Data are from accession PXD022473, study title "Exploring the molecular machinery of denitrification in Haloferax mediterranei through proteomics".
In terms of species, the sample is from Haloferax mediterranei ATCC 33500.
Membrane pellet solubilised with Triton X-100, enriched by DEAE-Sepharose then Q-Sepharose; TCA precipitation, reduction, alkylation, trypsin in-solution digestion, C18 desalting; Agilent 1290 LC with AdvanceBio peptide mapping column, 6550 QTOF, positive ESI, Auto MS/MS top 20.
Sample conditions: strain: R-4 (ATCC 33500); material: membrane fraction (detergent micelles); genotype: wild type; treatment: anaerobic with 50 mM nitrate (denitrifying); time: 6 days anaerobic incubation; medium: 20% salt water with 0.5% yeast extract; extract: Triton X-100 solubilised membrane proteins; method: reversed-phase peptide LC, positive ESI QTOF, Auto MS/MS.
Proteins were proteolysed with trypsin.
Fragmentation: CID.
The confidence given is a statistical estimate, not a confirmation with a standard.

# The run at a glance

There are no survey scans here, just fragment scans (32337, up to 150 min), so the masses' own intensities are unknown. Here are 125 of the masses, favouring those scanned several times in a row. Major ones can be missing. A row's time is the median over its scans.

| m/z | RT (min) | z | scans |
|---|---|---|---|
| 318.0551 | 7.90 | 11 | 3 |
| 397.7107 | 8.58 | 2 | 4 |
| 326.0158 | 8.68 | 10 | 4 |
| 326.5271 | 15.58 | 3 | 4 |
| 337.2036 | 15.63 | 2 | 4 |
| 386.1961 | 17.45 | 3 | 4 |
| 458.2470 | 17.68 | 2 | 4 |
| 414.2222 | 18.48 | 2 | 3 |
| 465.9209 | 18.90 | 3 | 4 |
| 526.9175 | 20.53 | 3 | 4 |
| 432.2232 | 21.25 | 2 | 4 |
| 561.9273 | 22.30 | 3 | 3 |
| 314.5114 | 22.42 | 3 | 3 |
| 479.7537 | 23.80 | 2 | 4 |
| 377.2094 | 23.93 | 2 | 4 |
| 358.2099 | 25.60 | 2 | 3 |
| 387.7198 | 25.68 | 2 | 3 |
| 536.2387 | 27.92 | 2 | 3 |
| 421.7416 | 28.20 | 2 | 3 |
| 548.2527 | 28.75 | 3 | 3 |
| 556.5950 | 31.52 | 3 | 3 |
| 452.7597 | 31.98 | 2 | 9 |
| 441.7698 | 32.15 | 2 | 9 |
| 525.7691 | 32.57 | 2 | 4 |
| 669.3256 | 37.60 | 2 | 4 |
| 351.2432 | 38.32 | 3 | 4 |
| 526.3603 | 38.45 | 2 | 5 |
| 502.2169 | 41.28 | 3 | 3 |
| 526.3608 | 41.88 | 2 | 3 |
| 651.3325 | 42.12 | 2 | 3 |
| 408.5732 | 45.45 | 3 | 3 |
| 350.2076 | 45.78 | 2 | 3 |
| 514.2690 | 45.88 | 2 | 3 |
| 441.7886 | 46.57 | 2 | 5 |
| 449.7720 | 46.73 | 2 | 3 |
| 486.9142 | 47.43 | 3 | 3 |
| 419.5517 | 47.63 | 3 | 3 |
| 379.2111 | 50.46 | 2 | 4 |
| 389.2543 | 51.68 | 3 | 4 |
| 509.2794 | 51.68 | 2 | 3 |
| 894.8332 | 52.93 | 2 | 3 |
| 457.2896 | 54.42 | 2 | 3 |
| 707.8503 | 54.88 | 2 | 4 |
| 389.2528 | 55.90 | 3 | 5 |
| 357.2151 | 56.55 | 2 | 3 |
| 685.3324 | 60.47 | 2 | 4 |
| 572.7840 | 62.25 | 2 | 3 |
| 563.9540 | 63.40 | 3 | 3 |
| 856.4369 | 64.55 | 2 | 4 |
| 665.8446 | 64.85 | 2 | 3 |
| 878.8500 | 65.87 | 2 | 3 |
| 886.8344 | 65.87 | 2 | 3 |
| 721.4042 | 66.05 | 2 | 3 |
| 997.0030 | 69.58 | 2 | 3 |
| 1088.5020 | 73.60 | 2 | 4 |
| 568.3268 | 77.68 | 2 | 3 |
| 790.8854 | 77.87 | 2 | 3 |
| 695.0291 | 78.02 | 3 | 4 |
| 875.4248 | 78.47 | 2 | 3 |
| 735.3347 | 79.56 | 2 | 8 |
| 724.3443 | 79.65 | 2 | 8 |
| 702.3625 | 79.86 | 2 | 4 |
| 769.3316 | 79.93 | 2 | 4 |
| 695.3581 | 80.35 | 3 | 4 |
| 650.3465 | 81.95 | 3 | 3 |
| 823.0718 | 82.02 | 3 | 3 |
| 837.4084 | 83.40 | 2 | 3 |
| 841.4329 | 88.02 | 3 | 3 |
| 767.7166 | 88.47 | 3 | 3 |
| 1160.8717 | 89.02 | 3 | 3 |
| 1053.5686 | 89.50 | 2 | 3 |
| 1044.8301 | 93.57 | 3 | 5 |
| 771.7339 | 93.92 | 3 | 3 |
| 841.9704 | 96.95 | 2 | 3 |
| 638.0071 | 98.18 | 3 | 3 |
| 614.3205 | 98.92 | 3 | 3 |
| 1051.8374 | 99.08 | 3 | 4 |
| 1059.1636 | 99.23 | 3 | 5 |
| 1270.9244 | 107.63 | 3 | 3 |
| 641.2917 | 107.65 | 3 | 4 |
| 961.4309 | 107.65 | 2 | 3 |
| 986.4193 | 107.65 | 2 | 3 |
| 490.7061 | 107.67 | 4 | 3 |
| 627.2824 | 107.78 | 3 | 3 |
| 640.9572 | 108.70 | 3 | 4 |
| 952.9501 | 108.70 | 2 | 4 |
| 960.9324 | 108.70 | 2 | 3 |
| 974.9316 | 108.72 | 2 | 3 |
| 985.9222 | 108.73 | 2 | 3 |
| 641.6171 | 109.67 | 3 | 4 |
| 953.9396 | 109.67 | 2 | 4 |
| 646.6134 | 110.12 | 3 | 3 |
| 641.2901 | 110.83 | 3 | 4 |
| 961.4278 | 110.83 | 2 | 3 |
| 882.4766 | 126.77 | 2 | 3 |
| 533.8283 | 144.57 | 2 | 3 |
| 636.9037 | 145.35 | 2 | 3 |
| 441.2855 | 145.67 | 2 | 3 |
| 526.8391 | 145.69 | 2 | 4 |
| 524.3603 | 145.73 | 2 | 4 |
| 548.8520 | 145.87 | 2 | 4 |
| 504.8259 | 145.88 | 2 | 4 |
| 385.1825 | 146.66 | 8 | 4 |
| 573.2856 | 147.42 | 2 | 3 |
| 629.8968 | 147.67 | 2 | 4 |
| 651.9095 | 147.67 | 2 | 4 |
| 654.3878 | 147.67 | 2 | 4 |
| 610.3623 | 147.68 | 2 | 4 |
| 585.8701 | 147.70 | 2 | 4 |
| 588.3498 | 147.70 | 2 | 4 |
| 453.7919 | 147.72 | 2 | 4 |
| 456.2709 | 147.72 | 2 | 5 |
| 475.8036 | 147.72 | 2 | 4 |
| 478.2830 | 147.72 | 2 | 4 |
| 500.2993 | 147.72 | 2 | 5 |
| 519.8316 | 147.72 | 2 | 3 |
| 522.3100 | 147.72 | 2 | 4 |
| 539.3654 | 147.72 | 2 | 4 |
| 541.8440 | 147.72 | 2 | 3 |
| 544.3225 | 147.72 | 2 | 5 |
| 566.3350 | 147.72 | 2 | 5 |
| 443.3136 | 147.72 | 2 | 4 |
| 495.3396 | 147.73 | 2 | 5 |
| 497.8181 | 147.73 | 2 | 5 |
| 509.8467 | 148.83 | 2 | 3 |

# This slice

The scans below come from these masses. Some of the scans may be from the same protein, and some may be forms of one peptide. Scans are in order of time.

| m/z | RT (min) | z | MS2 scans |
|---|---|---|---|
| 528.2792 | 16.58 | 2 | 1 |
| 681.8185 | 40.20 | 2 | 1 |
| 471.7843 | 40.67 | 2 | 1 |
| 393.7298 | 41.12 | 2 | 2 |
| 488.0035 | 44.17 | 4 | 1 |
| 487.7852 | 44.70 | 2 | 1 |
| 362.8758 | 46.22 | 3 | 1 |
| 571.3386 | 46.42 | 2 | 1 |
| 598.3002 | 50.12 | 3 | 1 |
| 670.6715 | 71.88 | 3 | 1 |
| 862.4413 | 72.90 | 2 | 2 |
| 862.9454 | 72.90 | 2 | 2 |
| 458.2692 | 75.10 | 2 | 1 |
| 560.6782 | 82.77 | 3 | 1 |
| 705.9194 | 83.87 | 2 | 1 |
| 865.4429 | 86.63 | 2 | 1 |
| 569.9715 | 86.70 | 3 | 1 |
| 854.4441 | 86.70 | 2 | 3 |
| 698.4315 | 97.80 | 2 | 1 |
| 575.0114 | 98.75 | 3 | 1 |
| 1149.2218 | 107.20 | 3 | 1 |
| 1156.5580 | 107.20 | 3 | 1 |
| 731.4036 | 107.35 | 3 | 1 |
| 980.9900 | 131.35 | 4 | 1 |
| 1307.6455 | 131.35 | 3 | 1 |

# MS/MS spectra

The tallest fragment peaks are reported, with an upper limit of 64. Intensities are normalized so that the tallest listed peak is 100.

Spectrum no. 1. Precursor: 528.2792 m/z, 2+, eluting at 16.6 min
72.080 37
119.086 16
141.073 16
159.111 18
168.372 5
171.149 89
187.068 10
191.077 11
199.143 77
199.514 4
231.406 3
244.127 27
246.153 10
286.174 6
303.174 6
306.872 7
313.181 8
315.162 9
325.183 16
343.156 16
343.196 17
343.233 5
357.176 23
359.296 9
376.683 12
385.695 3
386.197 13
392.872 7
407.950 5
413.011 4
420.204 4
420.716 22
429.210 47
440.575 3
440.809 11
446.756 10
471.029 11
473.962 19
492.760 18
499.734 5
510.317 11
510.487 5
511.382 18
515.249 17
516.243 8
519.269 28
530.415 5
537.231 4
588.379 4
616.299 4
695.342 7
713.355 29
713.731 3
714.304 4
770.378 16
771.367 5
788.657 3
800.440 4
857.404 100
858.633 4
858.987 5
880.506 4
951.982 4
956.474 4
Assignment: VVSGPTPDQR
ID confidence: firm
Lower-ranked matches: none found
From: Saccharopine dehydrogenase (HFX_6053, I3RAC0)
Annotated peaks:
m/z 72.08: imm V
m/z 171.15: a(2)
m/z 199.14: b(2)
m/z 244.13: int. VSG
m/z 286.17: b(3)
m/z 303.17: y(2)
m/z 325.18: b(4)-18
m/z 343.16: int. SGPT
m/z 343.20: b(4)
m/z 357.18: y(6)^2
m/z 376.68: y(7)-18^2
m/z 385.70: y(7)^2
m/z 420.20: y(8)-18^2
m/z 429.21: y(8)^2
m/z 515.25: y(4)
m/z 519.27: parent-18^2
m/z 616.30: y(5)
m/z 695.34: y(6)-18
m/z 713.36: y(6)
m/z 770.38: y(7)
m/z 857.40: y(8)
m/z 956.47: y(9)

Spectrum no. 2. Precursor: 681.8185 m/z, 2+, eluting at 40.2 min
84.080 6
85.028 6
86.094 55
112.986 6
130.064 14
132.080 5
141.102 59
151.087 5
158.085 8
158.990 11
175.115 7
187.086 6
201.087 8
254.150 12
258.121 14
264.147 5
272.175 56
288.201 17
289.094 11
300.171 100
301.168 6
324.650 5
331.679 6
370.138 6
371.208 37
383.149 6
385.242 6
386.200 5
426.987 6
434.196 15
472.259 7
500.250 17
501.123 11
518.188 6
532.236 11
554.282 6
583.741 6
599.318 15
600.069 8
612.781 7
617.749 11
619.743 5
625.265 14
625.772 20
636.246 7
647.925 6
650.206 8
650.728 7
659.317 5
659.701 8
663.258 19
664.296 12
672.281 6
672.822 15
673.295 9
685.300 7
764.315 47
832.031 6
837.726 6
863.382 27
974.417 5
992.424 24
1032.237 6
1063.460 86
Assignment: IWAEVTNDDGSR
ID confidence: firm
Lower-ranked matches: none found
From: Saccharopine dehydrogenase (HFX_6053, I3RAC0)
Annotated peaks:
m/z 86.09: imm L/I
m/z 201.09: int. AE
m/z 258.12: int. WA
m/z 272.18: a(2)
m/z 300.17: b(2)
m/z 371.21: b(3)
m/z 434.20: y(4)
m/z 500.25: b(4)
m/z 532.24: y(10)^2
m/z 599.32: b(5)
m/z 625.27: y(11)^2
m/z 625.77: y(11)^2 isotope
m/z 663.26: y(6)
m/z 672.82: parent-18^2
m/z 673.30: parent-17^2
m/z 764.32: y(7)
m/z 863.38: y(8)
m/z 974.42: y(9)-18
m/z 992.42: y(9)
m/z 1063.46: y(10)

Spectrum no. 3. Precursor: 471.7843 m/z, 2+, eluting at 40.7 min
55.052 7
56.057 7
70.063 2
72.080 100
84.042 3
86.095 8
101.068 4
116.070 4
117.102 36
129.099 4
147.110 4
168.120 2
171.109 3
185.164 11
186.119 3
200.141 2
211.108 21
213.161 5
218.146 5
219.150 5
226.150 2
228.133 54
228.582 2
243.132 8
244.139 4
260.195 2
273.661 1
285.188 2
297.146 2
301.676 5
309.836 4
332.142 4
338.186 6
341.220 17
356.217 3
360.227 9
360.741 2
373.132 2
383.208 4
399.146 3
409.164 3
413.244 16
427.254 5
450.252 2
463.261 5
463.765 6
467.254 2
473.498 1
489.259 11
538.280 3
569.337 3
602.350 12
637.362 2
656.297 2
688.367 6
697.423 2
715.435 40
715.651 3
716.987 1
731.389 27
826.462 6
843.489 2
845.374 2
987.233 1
Assignment: VQILEAAAK
ID confidence: firm
Lower-ranked matches: none found
From: Saccharopine dehydrogenase (HFX_6053, I3RAC0)
Annotated peaks:
m/z 72.08: imm V
m/z 86.10: imm L/I
m/z 147.11: y(1)
m/z 200.14: a(2)
m/z 211.11: b(2)-17
m/z 218.15: y(2)
m/z 228.13: b(2)
m/z 243.13: int. LE
m/z 301.68: y(6)^2
m/z 341.22: b(3)
m/z 356.22: int. ILE
m/z 360.23: y(4)
m/z 413.24: y(8)-18^2
m/z 427.25: int. ILEA
m/z 463.26: parent-17^2
m/z 463.77: parent-17^2 isotope
m/z 489.26: y(5)
m/z 602.35: y(6)
m/z 637.36: b(6)-17
m/z 697.42: y(7)-18
m/z 715.44: y(7)
m/z 826.46: y(8)-17
m/z 843.49: y(8)

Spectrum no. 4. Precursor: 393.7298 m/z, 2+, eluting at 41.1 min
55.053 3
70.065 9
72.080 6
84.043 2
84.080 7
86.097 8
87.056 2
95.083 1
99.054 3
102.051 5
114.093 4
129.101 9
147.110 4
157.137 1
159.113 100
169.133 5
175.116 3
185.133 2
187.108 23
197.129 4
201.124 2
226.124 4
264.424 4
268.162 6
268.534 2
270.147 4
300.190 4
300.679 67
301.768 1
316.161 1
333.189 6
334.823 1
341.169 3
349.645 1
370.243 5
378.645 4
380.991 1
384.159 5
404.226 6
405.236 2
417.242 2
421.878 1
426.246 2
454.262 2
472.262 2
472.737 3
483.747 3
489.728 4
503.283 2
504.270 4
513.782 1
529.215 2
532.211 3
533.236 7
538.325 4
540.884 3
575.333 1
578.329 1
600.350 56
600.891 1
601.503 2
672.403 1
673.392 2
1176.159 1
Assignment: SVPVAWK
ID confidence: fair
Lower-ranked matches: none found
From: Saccharopine dehydrogenase (HFX_6053, I3RAC0), if the peptide is right
Annotated peaks:
m/z 70.07: imm P
m/z 72.08: imm V
m/z 84.08: imm K-17
m/z 129.10: y(1)-18
m/z 159.11: a(2)
m/z 169.13: int. VP-28
m/z 187.11: b(2)
m/z 197.13: int. VP
m/z 268.16: int. PVA
m/z 300.68: y(5)^2
m/z 316.16: y(2)-17
m/z 333.19: y(2)
m/z 404.23: y(3)
m/z 454.26: b(5)
m/z 600.35: y(5)

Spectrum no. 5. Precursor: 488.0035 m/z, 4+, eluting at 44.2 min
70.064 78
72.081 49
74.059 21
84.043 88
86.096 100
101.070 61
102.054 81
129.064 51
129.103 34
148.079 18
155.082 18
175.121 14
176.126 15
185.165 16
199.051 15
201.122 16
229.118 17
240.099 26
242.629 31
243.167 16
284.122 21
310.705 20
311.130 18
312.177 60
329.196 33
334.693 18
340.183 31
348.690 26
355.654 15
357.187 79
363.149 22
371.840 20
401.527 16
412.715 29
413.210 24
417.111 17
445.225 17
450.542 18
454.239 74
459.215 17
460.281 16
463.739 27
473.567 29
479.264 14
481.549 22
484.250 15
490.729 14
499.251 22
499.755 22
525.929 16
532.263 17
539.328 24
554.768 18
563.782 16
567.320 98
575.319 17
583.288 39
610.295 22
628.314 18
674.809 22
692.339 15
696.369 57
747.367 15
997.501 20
Assignment: RAEPLEQQATELGVDHR
ID confidence: firm
Lower-ranked matches: none found
From: Saccharopine dehydrogenase (HFX_6053, I3RAC0)
Annotated peaks:
m/z 70.06: imm P
m/z 72.08: imm V
m/z 74.06: imm T
m/z 84.04: imm E-18
m/z 86.10: imm L/I
m/z 101.07: imm Q
m/z 102.05: imm E
m/z 148.08: y(2)-17^2
m/z 175.12: y(1)
m/z 312.18: y(2)
m/z 329.20: a(3)
m/z 340.18: y(6)-17^2
m/z 348.69: b(6)^2
m/z 357.19: b(3)
m/z 412.72: b(7)^2
m/z 413.21: y(7)^2
m/z 454.24: b(4)
m/z 463.74: y(8)^2
m/z 499.25: y(9)^2
m/z 499.76: y(9)^2 isotope
m/z 539.33: a(5)
m/z 554.77: y(10)-17^2
m/z 567.32: b(5)
m/z 583.29: y(5)
m/z 696.37: b(6)
m/z 997.50: y(9)

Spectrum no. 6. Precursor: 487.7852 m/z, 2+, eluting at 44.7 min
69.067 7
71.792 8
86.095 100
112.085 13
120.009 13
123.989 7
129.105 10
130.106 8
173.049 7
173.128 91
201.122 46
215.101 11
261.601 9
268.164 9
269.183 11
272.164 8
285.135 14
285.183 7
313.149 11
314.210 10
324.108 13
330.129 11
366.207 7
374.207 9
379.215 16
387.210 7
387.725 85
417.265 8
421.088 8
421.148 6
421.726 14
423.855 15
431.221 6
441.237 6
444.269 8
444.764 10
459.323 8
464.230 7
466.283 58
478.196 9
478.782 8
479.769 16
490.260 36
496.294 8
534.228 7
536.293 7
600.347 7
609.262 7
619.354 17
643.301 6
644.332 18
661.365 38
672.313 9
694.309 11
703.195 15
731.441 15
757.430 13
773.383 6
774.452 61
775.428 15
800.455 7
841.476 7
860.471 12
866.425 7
Assignment: SIIK[+43.0058]SLDR
ID confidence: good
Lower-ranked matches: none found
From: Saccharopine dehydrogenase (HFX_6053, I3RAC0)
Annotated peaks:
m/z 86.10: imm L/I
m/z 112.09: imm R-17
m/z 173.13: a(2)
m/z 201.12: b(2)
m/z 314.21: b(3)
m/z 379.22: y(6)-17^2
m/z 387.73: y(6)^2
m/z 444.27: y(7)^2
m/z 478.78: parent-18^2
m/z 490.26: y(4)
m/z 644.33: y(5)-17
m/z 661.37: y(5)
m/z 757.43: y(6)-17
m/z 774.45: y(6)
m/z 800.46: b(7)

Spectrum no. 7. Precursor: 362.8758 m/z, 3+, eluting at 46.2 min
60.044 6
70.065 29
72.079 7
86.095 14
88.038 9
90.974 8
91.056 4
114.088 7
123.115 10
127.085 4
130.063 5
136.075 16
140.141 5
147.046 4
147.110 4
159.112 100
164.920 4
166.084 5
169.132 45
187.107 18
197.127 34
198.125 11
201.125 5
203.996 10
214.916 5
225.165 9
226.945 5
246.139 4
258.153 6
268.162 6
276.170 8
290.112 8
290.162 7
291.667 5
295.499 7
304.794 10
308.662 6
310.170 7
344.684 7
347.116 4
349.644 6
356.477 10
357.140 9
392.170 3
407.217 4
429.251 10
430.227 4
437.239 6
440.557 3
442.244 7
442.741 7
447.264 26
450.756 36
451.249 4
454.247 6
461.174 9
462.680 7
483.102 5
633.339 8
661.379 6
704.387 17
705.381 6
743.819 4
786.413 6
Assignment: SVPVAWK[+43.0058]TR
ID confidence: good
Lower-ranked matches: none found
From: Saccharopine dehydrogenase (HFX_6053, I3RAC0)
Annotated peaks:
m/z 60.04: a(1)
m/z 70.07: imm P
m/z 72.08: imm V
m/z 159.11: a(2)
m/z 169.13: int. VP-28
m/z 187.11: b(2)
m/z 197.13: int. VP
m/z 258.15: y(2)-18
m/z 276.17: y(2)
m/z 308.66: y(4)-17^2
m/z 429.25: y(3)-18
m/z 442.24: y(7)-17^2
m/z 442.74: y(7)-17^2 isotope
m/z 447.26: y(3)
m/z 450.76: y(7)^2
m/z 454.25: int. PVAW
m/z 633.34: y(4)
m/z 704.39: y(5)
m/z 786.41: y(6)-17

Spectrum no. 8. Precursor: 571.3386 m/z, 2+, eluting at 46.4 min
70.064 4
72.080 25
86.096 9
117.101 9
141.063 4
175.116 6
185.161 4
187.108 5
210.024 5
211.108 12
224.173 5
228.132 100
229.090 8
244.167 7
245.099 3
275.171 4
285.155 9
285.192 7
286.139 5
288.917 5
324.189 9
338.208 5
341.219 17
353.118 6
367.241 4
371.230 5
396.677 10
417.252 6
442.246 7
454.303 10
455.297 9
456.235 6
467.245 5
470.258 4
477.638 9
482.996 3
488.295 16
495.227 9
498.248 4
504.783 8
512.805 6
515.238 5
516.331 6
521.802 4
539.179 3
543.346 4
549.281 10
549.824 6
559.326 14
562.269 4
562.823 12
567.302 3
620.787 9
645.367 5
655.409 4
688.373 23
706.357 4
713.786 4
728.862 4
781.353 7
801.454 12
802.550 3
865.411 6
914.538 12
Relative to scan 3, the neutral mass is about 199.11 Da heavier. Recurring here: scan 3's b(2) and b(3). Moved by the same mass: that scan's y(2) to 417.25 (y(3) here), y(4) to 559.33 (y(5) here), y(5) to 688.37 (y(6) here), y(6) to 801.45 (y(7) here), y(7) to 914.54 (y(8) here).
Assignment: VQILEAAAK[+43.0058]R
ID confidence: good
Lower-ranked matches: none found
From: Saccharopine dehydrogenase (HFX_6053, I3RAC0)
Annotated peaks:
m/z 72.08: imm V
m/z 86.10: imm L/I
m/z 175.12: y(1)
m/z 211.11: b(2)-17
m/z 228.13: b(2)
m/z 324.19: b(3)-17
m/z 341.22: b(3)
m/z 417.25: y(3)
m/z 454.30: b(4)
m/z 488.30: y(4)
m/z 512.81: y(9)-18^2
m/z 521.80: y(9)^2
m/z 559.33: y(5)
m/z 562.82: parent-17^2
m/z 688.37: y(6)
m/z 801.45: y(7)
m/z 914.54: y(8)

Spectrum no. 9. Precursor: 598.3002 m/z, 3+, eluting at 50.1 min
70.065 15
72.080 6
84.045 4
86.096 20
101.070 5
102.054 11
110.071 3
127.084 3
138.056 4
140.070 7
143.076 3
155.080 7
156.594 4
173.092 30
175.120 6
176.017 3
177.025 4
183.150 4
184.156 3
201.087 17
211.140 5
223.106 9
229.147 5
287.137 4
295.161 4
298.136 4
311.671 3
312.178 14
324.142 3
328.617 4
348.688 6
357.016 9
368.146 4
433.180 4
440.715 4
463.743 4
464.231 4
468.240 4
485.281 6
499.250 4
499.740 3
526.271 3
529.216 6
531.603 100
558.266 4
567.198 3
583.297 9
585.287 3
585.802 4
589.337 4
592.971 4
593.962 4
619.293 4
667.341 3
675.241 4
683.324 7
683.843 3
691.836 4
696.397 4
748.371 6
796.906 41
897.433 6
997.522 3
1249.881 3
Against scan 5, this peptide measures about 156.11 Da lighter. Recurring here: scan 5's y(1), y(2), y(5), y(8)^2, y(9) and y(9)^2. Shifted by that mass: that scan's b(3) to 201.09 (b(2) here), b(4) to 298.14 (b(3) here).
Assignment: AEPLEQQATELGVDHR
ID confidence: firm
Lower-ranked matches: none found
From: Saccharopine dehydrogenase (HFX_6053, I3RAC0)
Annotated peaks:
m/z 70.07: imm P
m/z 72.08: imm V
m/z 84.05: imm E-18
m/z 86.10: imm L/I
m/z 101.07: imm Q
m/z 102.05: imm E
m/z 110.07: imm H
m/z 156.59: y(2)^2
m/z 173.09: a(2)
m/z 175.12: y(1)
m/z 201.09: b(2)
m/z 298.14: b(3)
m/z 312.18: y(2)
m/z 348.69: y(6)^2
m/z 463.74: y(8)^2
m/z 499.25: y(9)^2
m/z 526.27: y(4)
m/z 531.60: y(14)^3
m/z 583.30: y(5)
m/z 667.34: int. PLEQQA
m/z 683.32: y(12)-17^2
m/z 691.84: y(12)^2
m/z 748.37: y(13)^2
m/z 796.91: y(14)^2
m/z 997.52: y(9)

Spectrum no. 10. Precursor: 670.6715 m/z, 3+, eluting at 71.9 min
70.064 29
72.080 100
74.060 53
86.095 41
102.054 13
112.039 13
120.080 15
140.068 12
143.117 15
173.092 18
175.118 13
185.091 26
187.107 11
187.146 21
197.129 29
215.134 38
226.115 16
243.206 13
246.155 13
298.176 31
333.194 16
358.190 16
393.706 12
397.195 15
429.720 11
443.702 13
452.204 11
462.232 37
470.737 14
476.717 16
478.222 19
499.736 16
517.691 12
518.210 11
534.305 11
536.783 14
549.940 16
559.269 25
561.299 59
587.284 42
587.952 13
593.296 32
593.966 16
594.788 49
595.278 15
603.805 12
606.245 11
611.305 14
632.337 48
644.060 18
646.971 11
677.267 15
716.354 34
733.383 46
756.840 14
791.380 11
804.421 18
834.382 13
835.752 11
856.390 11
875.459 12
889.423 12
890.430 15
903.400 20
Assignment: LTTPDTYELTAATAVESAR
ID confidence: firm
Lower-ranked matches: none found
From: Saccharopine dehydrogenase (HFX_6053, I3RAC0)
Annotated peaks:
m/z 70.06: imm P
m/z 72.08: imm V
m/z 74.06: imm T
m/z 86.10: imm L/I
m/z 102.05: imm E
m/z 173.09: int. TA
m/z 175.12: y(1)
m/z 187.15: a(2)
m/z 197.13: b(2)-18
m/z 246.16: y(2)
m/z 298.18: b(3)-18
m/z 333.19: y(3)
m/z 358.19: y(7)-18^2
m/z 393.71: y(8)-18^2
m/z 429.72: y(9)-17^2
m/z 462.23: y(4)
m/z 536.78: y(11)-17^2
m/z 561.30: y(5)
m/z 611.31: b(6)-18
m/z 632.34: y(6)
m/z 716.35: y(7)-17
m/z 733.38: y(7)
m/z 804.42: y(8)
m/z 875.46: y(9)
m/z 889.42: y(17)-18^2
m/z 903.40: b(8)-18

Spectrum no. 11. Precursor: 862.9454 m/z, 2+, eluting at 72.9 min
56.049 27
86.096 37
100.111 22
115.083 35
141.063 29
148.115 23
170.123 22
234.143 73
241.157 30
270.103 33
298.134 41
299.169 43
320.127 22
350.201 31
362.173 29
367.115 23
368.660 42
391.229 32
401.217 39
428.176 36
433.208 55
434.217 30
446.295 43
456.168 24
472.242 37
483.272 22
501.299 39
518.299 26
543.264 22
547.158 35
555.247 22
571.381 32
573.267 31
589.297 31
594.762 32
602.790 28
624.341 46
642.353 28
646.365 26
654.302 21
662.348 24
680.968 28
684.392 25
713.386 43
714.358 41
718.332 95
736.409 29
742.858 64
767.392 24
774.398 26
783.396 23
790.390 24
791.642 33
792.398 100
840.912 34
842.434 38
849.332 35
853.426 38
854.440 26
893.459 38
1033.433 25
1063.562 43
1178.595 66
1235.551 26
Assignment: LTM[+15.9949]AIDGLGTFSPGTVK via the M+1 peak
ID confidence: fair
Lower-ranked matches: none found
From: Saccharopine dehydrogenase (HFX_6053, I3RAC0), if the peptide is right
Annotated peaks:
m/z 86.10: imm L/I
m/z 362.17: b(3)
m/z 433.21: b(4)
m/z 501.30: y(5)
m/z 718.33: b(7)
m/z 853.43: parent-18^2
m/z 893.46: y(9)
m/z 1063.56: y(11)
m/z 1178.60: y(12)

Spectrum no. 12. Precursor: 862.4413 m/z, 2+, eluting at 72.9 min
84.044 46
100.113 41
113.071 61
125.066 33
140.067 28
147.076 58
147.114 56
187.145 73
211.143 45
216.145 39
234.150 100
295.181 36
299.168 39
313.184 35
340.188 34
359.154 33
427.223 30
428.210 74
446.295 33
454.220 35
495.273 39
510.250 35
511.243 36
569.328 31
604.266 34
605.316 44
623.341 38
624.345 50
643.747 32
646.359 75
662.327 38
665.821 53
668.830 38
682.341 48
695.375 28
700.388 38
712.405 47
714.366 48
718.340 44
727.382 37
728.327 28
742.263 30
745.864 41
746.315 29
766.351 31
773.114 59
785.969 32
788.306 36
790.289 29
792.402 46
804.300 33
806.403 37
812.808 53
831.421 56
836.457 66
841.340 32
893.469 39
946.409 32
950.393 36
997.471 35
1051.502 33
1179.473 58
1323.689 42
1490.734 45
Assignment: LTM[+15.9949]AIDGLGTFSPGTVK
ID confidence: good
Lower-ranked matches: none found
From: Saccharopine dehydrogenase (HFX_6053, I3RAC0)
Annotated peaks:
m/z 147.11: y(1)
m/z 187.15: a(2)
m/z 495.27: y(10)-17^2
m/z 646.36: y(13)^2
m/z 718.34: b(7)
m/z 831.42: b(8)
m/z 836.46: y(8)
m/z 893.47: y(9)

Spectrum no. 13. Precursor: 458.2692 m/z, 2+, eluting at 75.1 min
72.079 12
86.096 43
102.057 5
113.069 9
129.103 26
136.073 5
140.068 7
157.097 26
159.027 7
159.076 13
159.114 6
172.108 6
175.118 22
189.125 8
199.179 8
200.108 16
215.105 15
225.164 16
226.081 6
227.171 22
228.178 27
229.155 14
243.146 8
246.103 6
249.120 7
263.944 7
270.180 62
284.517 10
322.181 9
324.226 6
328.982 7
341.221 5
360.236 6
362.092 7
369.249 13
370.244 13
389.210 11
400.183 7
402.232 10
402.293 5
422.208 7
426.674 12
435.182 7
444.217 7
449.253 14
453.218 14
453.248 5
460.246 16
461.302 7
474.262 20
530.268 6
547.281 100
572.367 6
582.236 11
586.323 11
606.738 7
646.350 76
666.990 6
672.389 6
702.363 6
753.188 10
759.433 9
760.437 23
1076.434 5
Assignment: [+43.0058]-LLVSAVDR
ID confidence: good
Lower-ranked matches: none found
From: Saccharopine dehydrogenase (HFX_6053, I3RAC0)
Annotated peaks:
m/z 72.08: imm V
m/z 86.10: imm L/I
m/z 129.10: a(1)
m/z 157.10: b(1)
m/z 159.08: int. SA
m/z 175.12: y(1)
m/z 270.18: b(2)
m/z 369.25: b(3)
m/z 389.21: y(3)
m/z 460.25: y(4)
m/z 547.28: y(5)
m/z 646.35: y(6)
m/z 759.43: y(7)

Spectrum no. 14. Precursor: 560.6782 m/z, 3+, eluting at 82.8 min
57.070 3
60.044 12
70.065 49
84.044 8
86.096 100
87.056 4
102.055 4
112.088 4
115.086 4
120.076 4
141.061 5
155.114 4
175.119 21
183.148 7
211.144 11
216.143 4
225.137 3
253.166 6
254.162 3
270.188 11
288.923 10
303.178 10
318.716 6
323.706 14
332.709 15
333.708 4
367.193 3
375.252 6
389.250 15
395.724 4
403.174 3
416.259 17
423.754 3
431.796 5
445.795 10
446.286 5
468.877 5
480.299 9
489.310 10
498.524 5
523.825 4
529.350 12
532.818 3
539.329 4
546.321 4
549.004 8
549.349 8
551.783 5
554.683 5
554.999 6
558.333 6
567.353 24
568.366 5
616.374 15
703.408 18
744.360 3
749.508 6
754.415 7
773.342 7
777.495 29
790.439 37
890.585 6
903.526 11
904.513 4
Assignment: IRPLSPLLSSSLLQR
ID confidence: firm
Lower-ranked matches: none found
From: Saccharopine dehydrogenase (HFX_6053, I3RAC0)
Annotated peaks:
m/z 60.04: imm S
m/z 70.07: imm P
m/z 84.04: imm Q-17
m/z 86.10: imm L/I
m/z 112.09: imm R-17
m/z 175.12: y(1)
m/z 183.15: int. PL-28
m/z 211.14: int. PL
m/z 253.17: b(2)-17
m/z 254.16: int. RP
m/z 270.19: b(2)
m/z 303.18: y(2)
m/z 323.71: b(6)-18^2
m/z 332.71: b(6)^2
m/z 389.25: b(7)^2
m/z 395.72: y(7)^2
m/z 416.26: y(3)
m/z 445.80: b(8)^2
m/z 480.30: b(9)-18^2
m/z 489.31: b(9)^2
m/z 523.83: b(10)-18^2
m/z 529.35: y(4)
m/z 532.82: b(10)^2
m/z 549.35: b(5)-18
m/z 554.68: parent-18^3
m/z 555.00: parent-17^3
m/z 567.35: b(5)
m/z 616.37: y(5)
m/z 703.41: y(6)
m/z 777.50: b(7)
m/z 790.44: y(7)
m/z 890.59: b(8)
m/z 903.53: y(8)

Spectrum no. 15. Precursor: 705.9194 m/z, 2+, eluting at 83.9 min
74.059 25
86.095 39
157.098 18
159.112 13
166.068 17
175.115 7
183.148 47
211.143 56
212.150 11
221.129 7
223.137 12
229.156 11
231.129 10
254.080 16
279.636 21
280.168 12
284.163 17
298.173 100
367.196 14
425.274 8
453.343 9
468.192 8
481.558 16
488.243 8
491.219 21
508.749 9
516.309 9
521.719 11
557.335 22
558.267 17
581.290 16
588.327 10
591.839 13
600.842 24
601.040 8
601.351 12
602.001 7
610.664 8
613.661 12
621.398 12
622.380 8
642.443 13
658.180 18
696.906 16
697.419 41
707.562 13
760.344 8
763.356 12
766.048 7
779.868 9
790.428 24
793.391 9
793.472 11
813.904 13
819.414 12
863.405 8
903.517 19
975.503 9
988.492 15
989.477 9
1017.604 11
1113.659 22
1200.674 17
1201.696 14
Assignment: PLSPLLSSSLLQR
ID confidence: tentative
Lower-ranked matches: none found
From: Saccharopine dehydrogenase (HFX_6053, I3RAC0), if the peptide is right
Annotated peaks:
m/z 86.10: imm L/I
m/z 175.12: y(1)
m/z 183.15: a(2)
m/z 211.14: b(2)
m/z 280.17: b(3)-18
m/z 298.17: b(3)
m/z 557.34: y(10)^2
m/z 591.84: y(11)-18^2
m/z 600.84: y(11)^2
m/z 621.40: b(6)
m/z 696.91: parent-18^2
m/z 697.42: parent-17^2
m/z 790.43: y(7)
m/z 903.52: y(8)
m/z 1113.66: y(10)
m/z 1200.67: y(11)

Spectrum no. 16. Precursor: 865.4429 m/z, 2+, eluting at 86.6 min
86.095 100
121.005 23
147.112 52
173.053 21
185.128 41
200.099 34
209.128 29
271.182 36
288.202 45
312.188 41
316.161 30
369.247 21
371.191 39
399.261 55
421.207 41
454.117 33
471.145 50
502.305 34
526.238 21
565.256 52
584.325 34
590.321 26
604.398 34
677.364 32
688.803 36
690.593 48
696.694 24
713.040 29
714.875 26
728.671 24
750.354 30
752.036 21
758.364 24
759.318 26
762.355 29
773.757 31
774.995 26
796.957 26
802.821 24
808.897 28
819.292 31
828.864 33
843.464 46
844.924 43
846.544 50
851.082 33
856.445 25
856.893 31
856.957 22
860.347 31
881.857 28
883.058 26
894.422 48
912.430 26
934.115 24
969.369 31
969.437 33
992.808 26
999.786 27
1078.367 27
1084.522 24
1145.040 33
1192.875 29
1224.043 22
Assignment: unassigned

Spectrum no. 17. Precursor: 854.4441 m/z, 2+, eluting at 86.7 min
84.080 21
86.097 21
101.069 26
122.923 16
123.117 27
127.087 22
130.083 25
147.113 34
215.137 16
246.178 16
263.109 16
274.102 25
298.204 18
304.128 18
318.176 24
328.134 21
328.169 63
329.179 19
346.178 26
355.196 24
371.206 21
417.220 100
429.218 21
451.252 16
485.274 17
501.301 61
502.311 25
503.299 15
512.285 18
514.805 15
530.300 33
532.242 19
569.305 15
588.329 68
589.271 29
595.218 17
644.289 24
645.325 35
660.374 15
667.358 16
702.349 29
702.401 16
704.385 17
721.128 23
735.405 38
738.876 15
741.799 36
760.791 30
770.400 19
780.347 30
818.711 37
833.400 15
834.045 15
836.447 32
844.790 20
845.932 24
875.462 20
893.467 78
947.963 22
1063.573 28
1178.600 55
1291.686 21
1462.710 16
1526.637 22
Against scan 12, this peptide measures about 15.99 Da lighter. Shared peaks include scan 12's y(1), y(8) and y(9). Shifted by that mass: scan 12's b(7) to 702.35.
Assignment: LTMAIDGLGTFSPGTVK
ID confidence: good
Lower-ranked matches: none found
From: Saccharopine dehydrogenase (HFX_6053, I3RAC0)
Annotated peaks:
m/z 84.08: imm K-17
m/z 86.10: imm L/I
m/z 147.11: y(1)
m/z 215.14: b(2)
m/z 246.18: y(2)
m/z 328.17: b(3)-18
m/z 329.18: int. GLGT
m/z 346.18: b(3)
m/z 355.20: int. PGTV
m/z 417.22: b(4)
m/z 501.30: y(5)
m/z 512.29: b(5)-18
m/z 530.30: b(5)
m/z 588.33: y(6)
m/z 645.33: b(6)
m/z 702.35: b(7)
m/z 735.41: y(7)
m/z 738.88: y(15)-17^2
m/z 836.45: y(8)
m/z 845.93: parent-17^2
m/z 875.46: y(9)-18
m/z 893.47: y(9)
m/z 1063.57: y(11)
m/z 1178.60: y(12)
m/z 1291.69: y(13)
m/z 1462.71: b(15)

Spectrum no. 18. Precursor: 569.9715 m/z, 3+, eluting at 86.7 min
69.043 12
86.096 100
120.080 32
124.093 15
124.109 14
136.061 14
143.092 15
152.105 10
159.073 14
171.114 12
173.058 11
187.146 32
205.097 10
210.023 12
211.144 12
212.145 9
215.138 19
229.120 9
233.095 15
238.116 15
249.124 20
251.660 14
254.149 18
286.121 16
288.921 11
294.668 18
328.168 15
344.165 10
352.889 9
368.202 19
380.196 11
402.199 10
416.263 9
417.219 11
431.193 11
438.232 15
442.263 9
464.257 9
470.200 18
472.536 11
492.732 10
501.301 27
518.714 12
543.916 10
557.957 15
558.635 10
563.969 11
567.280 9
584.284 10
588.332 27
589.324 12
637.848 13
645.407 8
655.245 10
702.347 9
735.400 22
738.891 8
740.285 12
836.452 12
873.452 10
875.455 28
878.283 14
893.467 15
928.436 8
The same neutral mass as scan 17, in a different charge state and at about the same time. The peaks in common include scan 17's b(2), b(4), b(7), y(5), y(6), y(7), y(8) and y(9).
Assignment: LTMAIDGLGTFSPGTVK
ID confidence: firm
Lower-ranked matches: none found
From: Saccharopine dehydrogenase (HFX_6053, I3RAC0)
Annotated peaks:
m/z 86.10: imm L/I
m/z 120.08: imm F
m/z 187.15: a(2)
m/z 215.14: b(2)
m/z 233.10: int. TM
m/z 249.12: int. TF
m/z 294.67: y(6)^2
m/z 328.17: b(3)-18
m/z 368.20: y(7)^2
m/z 417.22: b(4)
m/z 431.19: int. MAID
m/z 438.23: y(9)-18^2
m/z 501.30: y(5)
m/z 563.97: parent-18^3
m/z 588.33: y(6)
m/z 702.35: b(7)
m/z 735.40: y(7)
m/z 836.45: y(8)
m/z 875.46: y(9)-18
m/z 893.47: y(9)

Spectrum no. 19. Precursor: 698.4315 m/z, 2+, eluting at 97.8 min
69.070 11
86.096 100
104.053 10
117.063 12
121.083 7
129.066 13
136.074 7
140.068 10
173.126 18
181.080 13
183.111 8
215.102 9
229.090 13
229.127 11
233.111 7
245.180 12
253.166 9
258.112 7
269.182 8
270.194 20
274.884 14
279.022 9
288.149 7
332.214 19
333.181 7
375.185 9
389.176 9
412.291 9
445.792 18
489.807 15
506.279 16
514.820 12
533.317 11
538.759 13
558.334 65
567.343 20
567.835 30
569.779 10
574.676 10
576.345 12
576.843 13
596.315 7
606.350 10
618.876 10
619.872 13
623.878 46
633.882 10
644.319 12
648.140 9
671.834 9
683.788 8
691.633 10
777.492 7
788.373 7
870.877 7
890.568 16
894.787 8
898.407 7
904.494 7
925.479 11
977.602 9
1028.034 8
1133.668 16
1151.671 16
Relative to scan 14, the neutral mass is about 284.16 Da lighter. Shared peaks include scan 14's b(2), b(7), b(8) and b(8)^2. Moved by the same mass: that scan's y(4) to 245.18 (y(2) here), y(5) to 332.21 (y(3) here), y(7) to 506.28 (y(5) here).
Assignment: IRPLSPLLSSSLL
ID confidence: firm
Lower-ranked matches: none found
From: Saccharopine dehydrogenase (HFX_6053, I3RAC0)
Annotated peaks:
m/z 86.10: imm L/I
m/z 245.18: y(2)
m/z 253.17: b(2)-17
m/z 270.19: b(2)
m/z 332.21: y(3)
m/z 375.19: int. LSSS
m/z 445.79: b(8)^2
m/z 506.28: y(5)
m/z 567.34: b(11)-18^2
m/z 567.84: b(11)-17^2
m/z 576.35: b(11)^2
m/z 576.84: b(11)^2 isotope
m/z 623.88: b(12)-18^2
m/z 777.49: b(7)
m/z 890.57: b(8)
m/z 977.60: b(9)
m/z 1133.67: b(11)-18
m/z 1151.67: b(11)

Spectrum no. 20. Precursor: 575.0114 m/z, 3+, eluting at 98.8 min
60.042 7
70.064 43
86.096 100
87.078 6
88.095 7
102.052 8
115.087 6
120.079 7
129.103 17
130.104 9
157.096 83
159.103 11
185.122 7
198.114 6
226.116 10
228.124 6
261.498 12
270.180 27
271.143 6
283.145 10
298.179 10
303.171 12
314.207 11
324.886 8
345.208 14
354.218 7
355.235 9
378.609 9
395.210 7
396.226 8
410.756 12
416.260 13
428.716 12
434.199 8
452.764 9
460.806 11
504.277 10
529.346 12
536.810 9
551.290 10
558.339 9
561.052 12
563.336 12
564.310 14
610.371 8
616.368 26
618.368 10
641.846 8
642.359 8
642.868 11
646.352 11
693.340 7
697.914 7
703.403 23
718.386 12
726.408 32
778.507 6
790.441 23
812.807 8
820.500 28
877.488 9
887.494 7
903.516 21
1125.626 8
Against scan 14, the neutral mass is about 43.00 Da heavier. The peaks in common include scan 14's y(2), y(3), y(4), y(5), y(6), y(7) and y(8). Shifted by that mass, divided by the ion's charge: scan 14's b(6)^2 to 354.22, b(7) to 820.50, b(7)^2 to 410.76.
Assignment: [+43.0058]-IRPLSPLLSSSLLQR
ID confidence: fair
Lower-ranked matches: none found
From: Saccharopine dehydrogenase (HFX_6053, I3RAC0), if the peptide is right
Annotated peaks:
m/z 70.06: imm P
m/z 86.10: imm L/I
m/z 129.10: a(1)
m/z 157.10: b(1)
m/z 303.17: y(2)
m/z 314.21: int. LLS
m/z 345.21: b(6)-18^2
m/z 354.22: b(6)^2
m/z 355.24: int. LLQ
m/z 410.76: b(7)^2
m/z 416.26: y(3)
m/z 529.35: y(4)
m/z 610.37: b(5)
m/z 616.37: y(5)
m/z 703.40: y(6)
m/z 790.44: y(7)
m/z 820.50: b(7)
m/z 903.52: y(8)

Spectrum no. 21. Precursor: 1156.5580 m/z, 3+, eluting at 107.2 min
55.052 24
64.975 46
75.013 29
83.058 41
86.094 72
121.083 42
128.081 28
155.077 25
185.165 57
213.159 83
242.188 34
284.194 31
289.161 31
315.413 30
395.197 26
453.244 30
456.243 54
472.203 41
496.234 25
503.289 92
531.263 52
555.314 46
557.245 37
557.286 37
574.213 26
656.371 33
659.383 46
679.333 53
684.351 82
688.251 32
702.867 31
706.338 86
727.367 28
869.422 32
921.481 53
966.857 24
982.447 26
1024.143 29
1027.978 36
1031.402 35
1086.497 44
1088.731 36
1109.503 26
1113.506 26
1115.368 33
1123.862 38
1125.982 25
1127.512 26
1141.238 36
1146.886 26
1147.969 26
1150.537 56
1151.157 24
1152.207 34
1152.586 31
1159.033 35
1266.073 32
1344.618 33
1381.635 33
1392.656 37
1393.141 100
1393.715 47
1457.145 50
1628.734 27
Assignment: VLAGDVEPGFQTPVSAFDSDYVTEFDGVTLNR plus a sodium ion in place of a proton (+21.982 Da), site not determined
ID confidence: tentative
Lower-ranked matches: none found
From: Saccharopine dehydrogenase (HFX_6053, I3RAC0), if the peptide is right
Annotated peaks:
m/z 86.09: imm L/I
m/z 185.17: a(2)
m/z 213.16: b(2)
m/z 284.19: b(3)
m/z 289.16: y(2)
m/z 456.24: b(5)
m/z 503.29: y(4)
m/z 555.31: b(6)
m/z 659.38: y(6)
m/z 684.35: b(7)
m/z 921.48: y(8)
m/z 1127.51: y(20)^2
m/z 1150.54: parent-18^3
m/z 1392.66: y(25)^2
m/z 1393.72: b(14)-17
m/z 1457.15: y(26)^2

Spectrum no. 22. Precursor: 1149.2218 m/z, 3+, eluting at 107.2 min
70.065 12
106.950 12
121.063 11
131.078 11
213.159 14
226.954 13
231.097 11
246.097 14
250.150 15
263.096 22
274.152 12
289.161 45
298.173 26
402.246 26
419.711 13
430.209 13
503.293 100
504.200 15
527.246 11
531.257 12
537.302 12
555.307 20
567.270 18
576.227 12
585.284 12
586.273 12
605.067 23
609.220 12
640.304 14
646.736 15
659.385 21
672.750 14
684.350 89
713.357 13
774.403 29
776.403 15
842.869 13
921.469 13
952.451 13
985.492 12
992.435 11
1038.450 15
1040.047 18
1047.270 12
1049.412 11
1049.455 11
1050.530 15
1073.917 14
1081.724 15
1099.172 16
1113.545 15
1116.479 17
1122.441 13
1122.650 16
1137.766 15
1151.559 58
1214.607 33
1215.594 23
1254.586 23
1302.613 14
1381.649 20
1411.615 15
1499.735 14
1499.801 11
Assignment: VLAGDVEPGFQTPVSAFDSDYVTEFDGVTLNR
ID confidence: good
Lower-ranked matches: none found
From: Saccharopine dehydrogenase (HFX_6053, I3RAC0)
Annotated peaks:
m/z 70.07: imm P
m/z 213.16: b(2)
m/z 231.10: int. TE
m/z 289.16: y(2)
m/z 298.17: int. TPV
m/z 402.25: y(3)
m/z 430.21: int. PGFQ
m/z 503.29: y(4)
m/z 531.26: int. PGFQT
m/z 537.30: b(6)-18
m/z 555.31: b(6)
m/z 567.27: y(10)-18^2
m/z 659.39: y(6)
m/z 684.35: b(7)
m/z 774.40: y(7)
m/z 921.47: y(8)
m/z 985.49: b(10)
m/z 1050.53: y(9)
m/z 1113.55: b(11)
m/z 1151.56: y(10)
m/z 1214.61: b(12)
m/z 1381.65: y(25)^2

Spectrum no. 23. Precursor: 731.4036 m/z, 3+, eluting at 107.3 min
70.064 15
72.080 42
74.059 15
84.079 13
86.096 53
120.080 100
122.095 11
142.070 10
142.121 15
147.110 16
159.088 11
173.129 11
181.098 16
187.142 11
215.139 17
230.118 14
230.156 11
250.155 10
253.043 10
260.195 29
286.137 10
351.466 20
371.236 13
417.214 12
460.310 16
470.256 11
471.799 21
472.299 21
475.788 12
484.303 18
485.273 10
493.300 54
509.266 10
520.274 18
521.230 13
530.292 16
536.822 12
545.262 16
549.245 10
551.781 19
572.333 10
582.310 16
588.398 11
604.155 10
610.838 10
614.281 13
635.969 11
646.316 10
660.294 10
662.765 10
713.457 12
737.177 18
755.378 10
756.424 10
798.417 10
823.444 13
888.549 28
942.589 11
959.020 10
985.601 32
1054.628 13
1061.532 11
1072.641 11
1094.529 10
Compared with scan 18, this peptide measures about 484.30 Da heavier. Recurring here: scan 18's b(2) and b(4). Shifted by that mass, divided by the ion's charge: that scan's y(5) to 985.60 (y(9) here), y(6) to 1072.64 (y(10) here), y(6)^2 to 536.82 (y(10)^2 here).
Assignment: LTMAIDGLGTFSPGTVK[+43.0058]SIIK
ID confidence: fair
Lower-ranked matches: none found
From: Saccharopine dehydrogenase (HFX_6053, I3RAC0), if the peptide is right
Annotated peaks:
m/z 70.06: imm P
m/z 72.08: imm V
m/z 74.06: y(1)^2
m/z 84.08: imm K-17
m/z 86.10: imm L/I
m/z 120.08: imm F
m/z 147.11: y(1)
m/z 187.14: y(3)^2
m/z 215.14: b(2)
m/z 260.20: y(2)
m/z 286.14: int. IDG
m/z 417.21: b(4)
m/z 460.31: y(4)
m/z 484.30: y(9)-18^2
m/z 493.30: y(9)^2
m/z 530.29: b(5)
m/z 536.82: y(10)^2
m/z 713.46: y(6)-17
m/z 823.44: y(16)-17^2
m/z 888.55: y(8)
m/z 985.60: y(9)
m/z 1054.63: y(10)-18
m/z 1072.64: y(10)

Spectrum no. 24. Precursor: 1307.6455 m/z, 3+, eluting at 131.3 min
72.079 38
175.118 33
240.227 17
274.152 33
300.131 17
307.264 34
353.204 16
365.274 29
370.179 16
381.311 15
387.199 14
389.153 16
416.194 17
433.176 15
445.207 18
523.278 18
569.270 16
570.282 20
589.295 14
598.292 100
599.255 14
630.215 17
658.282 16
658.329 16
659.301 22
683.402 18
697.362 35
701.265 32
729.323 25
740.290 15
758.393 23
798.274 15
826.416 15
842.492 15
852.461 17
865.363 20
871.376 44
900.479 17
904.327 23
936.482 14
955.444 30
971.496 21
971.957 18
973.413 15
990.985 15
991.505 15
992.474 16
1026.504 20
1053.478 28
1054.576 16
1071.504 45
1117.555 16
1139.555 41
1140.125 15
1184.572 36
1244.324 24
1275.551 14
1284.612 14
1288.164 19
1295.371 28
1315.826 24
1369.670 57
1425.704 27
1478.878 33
Assignment: DADAEQAGITVLPAVGFDAVPTDC[+57.0215]LAAILAEEVPNPDR
ID confidence: good
Lower-ranked matches: none found
From: Saccharopine dehydrogenase (HFX_6053, I3RAC0)
Annotated peaks:
m/z 72.08: imm V
m/z 175.12: y(1)
m/z 370.18: y(3)-17
m/z 387.20: y(3)
m/z 416.19: int. C[+57.0215]LAA
m/z 570.28: y(10)^2
m/z 598.29: y(5)
m/z 658.28: int. PTDC[+57.0215]LA
m/z 697.36: y(6)
m/z 701.27: b(7)
m/z 740.29: b(8)-18
m/z 826.42: y(7)
m/z 871.38: b(9)
m/z 955.44: y(8)
m/z 990.99: y(18)^2
m/z 1026.50: y(9)
m/z 1053.48: b(11)-18
m/z 1071.50: b(11)
m/z 1139.56: y(10)
m/z 1184.57: b(12)
m/z 1425.70: y(27)^2

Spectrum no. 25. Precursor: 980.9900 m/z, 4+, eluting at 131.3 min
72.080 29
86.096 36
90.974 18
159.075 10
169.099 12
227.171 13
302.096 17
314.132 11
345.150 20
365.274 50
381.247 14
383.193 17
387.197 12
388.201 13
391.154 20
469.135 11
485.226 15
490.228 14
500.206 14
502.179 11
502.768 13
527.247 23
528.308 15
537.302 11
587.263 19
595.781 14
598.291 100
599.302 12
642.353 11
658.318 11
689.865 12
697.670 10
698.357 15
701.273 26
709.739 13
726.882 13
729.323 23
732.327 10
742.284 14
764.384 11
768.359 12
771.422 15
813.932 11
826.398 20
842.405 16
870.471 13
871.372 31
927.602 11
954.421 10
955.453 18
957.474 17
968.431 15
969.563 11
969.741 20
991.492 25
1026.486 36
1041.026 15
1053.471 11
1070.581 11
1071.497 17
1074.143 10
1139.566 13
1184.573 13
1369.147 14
Same neutral mass as scan 24, at another charge and at about the same time. Shared peaks include that scan's b(11), b(12), y(3), y(5), y(7), y(8), y(9) and y(10).
Assignment: DADAEQAGITVLPAVGFDAVPTDC[+57.0215]LAAILAEEVPNPDR
ID confidence: good
Lower-ranked matches: none found
From: Saccharopine dehydrogenase (HFX_6053, I3RAC0)
Annotated peaks:
m/z 72.08: imm V
m/z 86.10: imm L/I
m/z 159.08: a(2)
m/z 302.10: b(3)
m/z 314.13: int. PTD
m/z 381.25: int. VLPA
m/z 383.19: int. DAVP
m/z 387.20: y(3)
m/z 502.18: b(5)
m/z 598.29: y(5)
m/z 701.27: b(7)
m/z 826.40: y(7)
m/z 871.37: b(9)
m/z 954.42: b(10)-18
m/z 955.45: y(8)
m/z 1026.49: y(9)
m/z 1053.47: b(11)-18
m/z 1071.50: b(11)
m/z 1139.57: y(10)
m/z 1184.57: b(12)

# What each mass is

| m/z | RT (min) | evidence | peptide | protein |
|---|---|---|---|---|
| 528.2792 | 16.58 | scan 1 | VVSGPTPDQR | Saccharopine dehydrogenase (I3RAC0) |
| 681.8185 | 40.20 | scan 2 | IWAEVTNDDGSR | Saccharopine dehydrogenase (I3RAC0) |
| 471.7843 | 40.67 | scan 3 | VQILEAAAK | Saccharopine dehydrogenase (I3RAC0) |
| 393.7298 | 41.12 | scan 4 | SVPVAWK (uncertain) | Saccharopine dehydrogenase (I3RAC0), if the peptide is right |
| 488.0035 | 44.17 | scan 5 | RAEPLEQQATELGVDHR | Saccharopine dehydrogenase (I3RAC0) |
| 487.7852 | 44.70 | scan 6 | SIIK[+43.0058]SLDR | Saccharopine dehydrogenase (I3RAC0) |
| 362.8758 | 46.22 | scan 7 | SVPVAWK[+43.0058]TR | Saccharopine dehydrogenase (I3RAC0) |
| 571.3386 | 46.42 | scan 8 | VQILEAAAK[+43.0058]R | Saccharopine dehydrogenase (I3RAC0) |
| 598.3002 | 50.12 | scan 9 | AEPLEQQATELGVDHR | Saccharopine dehydrogenase (I3RAC0) |
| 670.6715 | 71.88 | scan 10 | LTTPDTYELTAATAVESAR | Saccharopine dehydrogenase (I3RAC0) |
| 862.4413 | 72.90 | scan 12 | LTM[+15.9949]AIDGLGTFSPGTVK | Saccharopine dehydrogenase (I3RAC0) |
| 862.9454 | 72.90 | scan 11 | LTM[+15.9949]AIDGLGTFSPGTVK via the M+1 peak (uncertain) | Saccharopine dehydrogenase (I3RAC0), if the peptide is right |
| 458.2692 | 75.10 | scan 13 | [+43.0058]-LLVSAVDR | Saccharopine dehydrogenase (I3RAC0) |
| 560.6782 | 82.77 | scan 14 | IRPLSPLLSSSLLQR | Saccharopine dehydrogenase (I3RAC0) |
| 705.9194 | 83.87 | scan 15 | PLSPLLSSSLLQR (only a guess) | Saccharopine dehydrogenase (I3RAC0), if the peptide is right |
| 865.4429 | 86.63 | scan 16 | unknown | - |
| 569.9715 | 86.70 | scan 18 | LTMAIDGLGTFSPGTVK | Saccharopine dehydrogenase (I3RAC0) |
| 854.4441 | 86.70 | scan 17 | LTMAIDGLGTFSPGTVK | Saccharopine dehydrogenase (I3RAC0) |
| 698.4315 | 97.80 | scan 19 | IRPLSPLLSSSLL | Saccharopine dehydrogenase (I3RAC0) |
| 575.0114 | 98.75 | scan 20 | [+43.0058]-IRPLSPLLSSSLLQR (uncertain) | Saccharopine dehydrogenase (I3RAC0), if the peptide is right |
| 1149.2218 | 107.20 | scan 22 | VLAGDVEPGFQTPVSAFDSDYVTEFDGVTLNR | Saccharopine dehydrogenase (I3RAC0) |
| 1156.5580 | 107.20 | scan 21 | VLAGDVEPGFQTPVSAFDSDYVTEFDGVTLNR plus a sodium ion in place of a proton (+21.982 Da), site not determined (only a guess) | Saccharopine dehydrogenase (I3RAC0), if the peptide is right |
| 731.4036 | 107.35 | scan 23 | LTMAIDGLGTFSPGTVK[+43.0058]SIIK (uncertain) | Saccharopine dehydrogenase (I3RAC0), if the peptide is right |
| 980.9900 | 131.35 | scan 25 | DADAEQAGITVLPAVGFDAVPTDC[+57.0215]LAAILAEEVPNPDR | Saccharopine dehydrogenase (I3RAC0) |
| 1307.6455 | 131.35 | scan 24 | DADAEQAGITVLPAVGFDAVPTDC[+57.0215]LAAILAEEVPNPDR | Saccharopine dehydrogenase (I3RAC0) |

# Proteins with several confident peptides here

- Scans 1, 2, 3, 5, 6, 7, 8, 9, 10, 12, 13, 14, 17, 18, 19, 22, 24 and 25: 15 peptides of Saccharopine dehydrogenase (HFX_6053, I3RAC0). These scans cover residues 35-51, 103-175, 187-195, 243-275, 282-293, 298-316 and 318-349 of its 353 residues. Scans 4, 11, 15, 20, 21 and 23 may belong here too.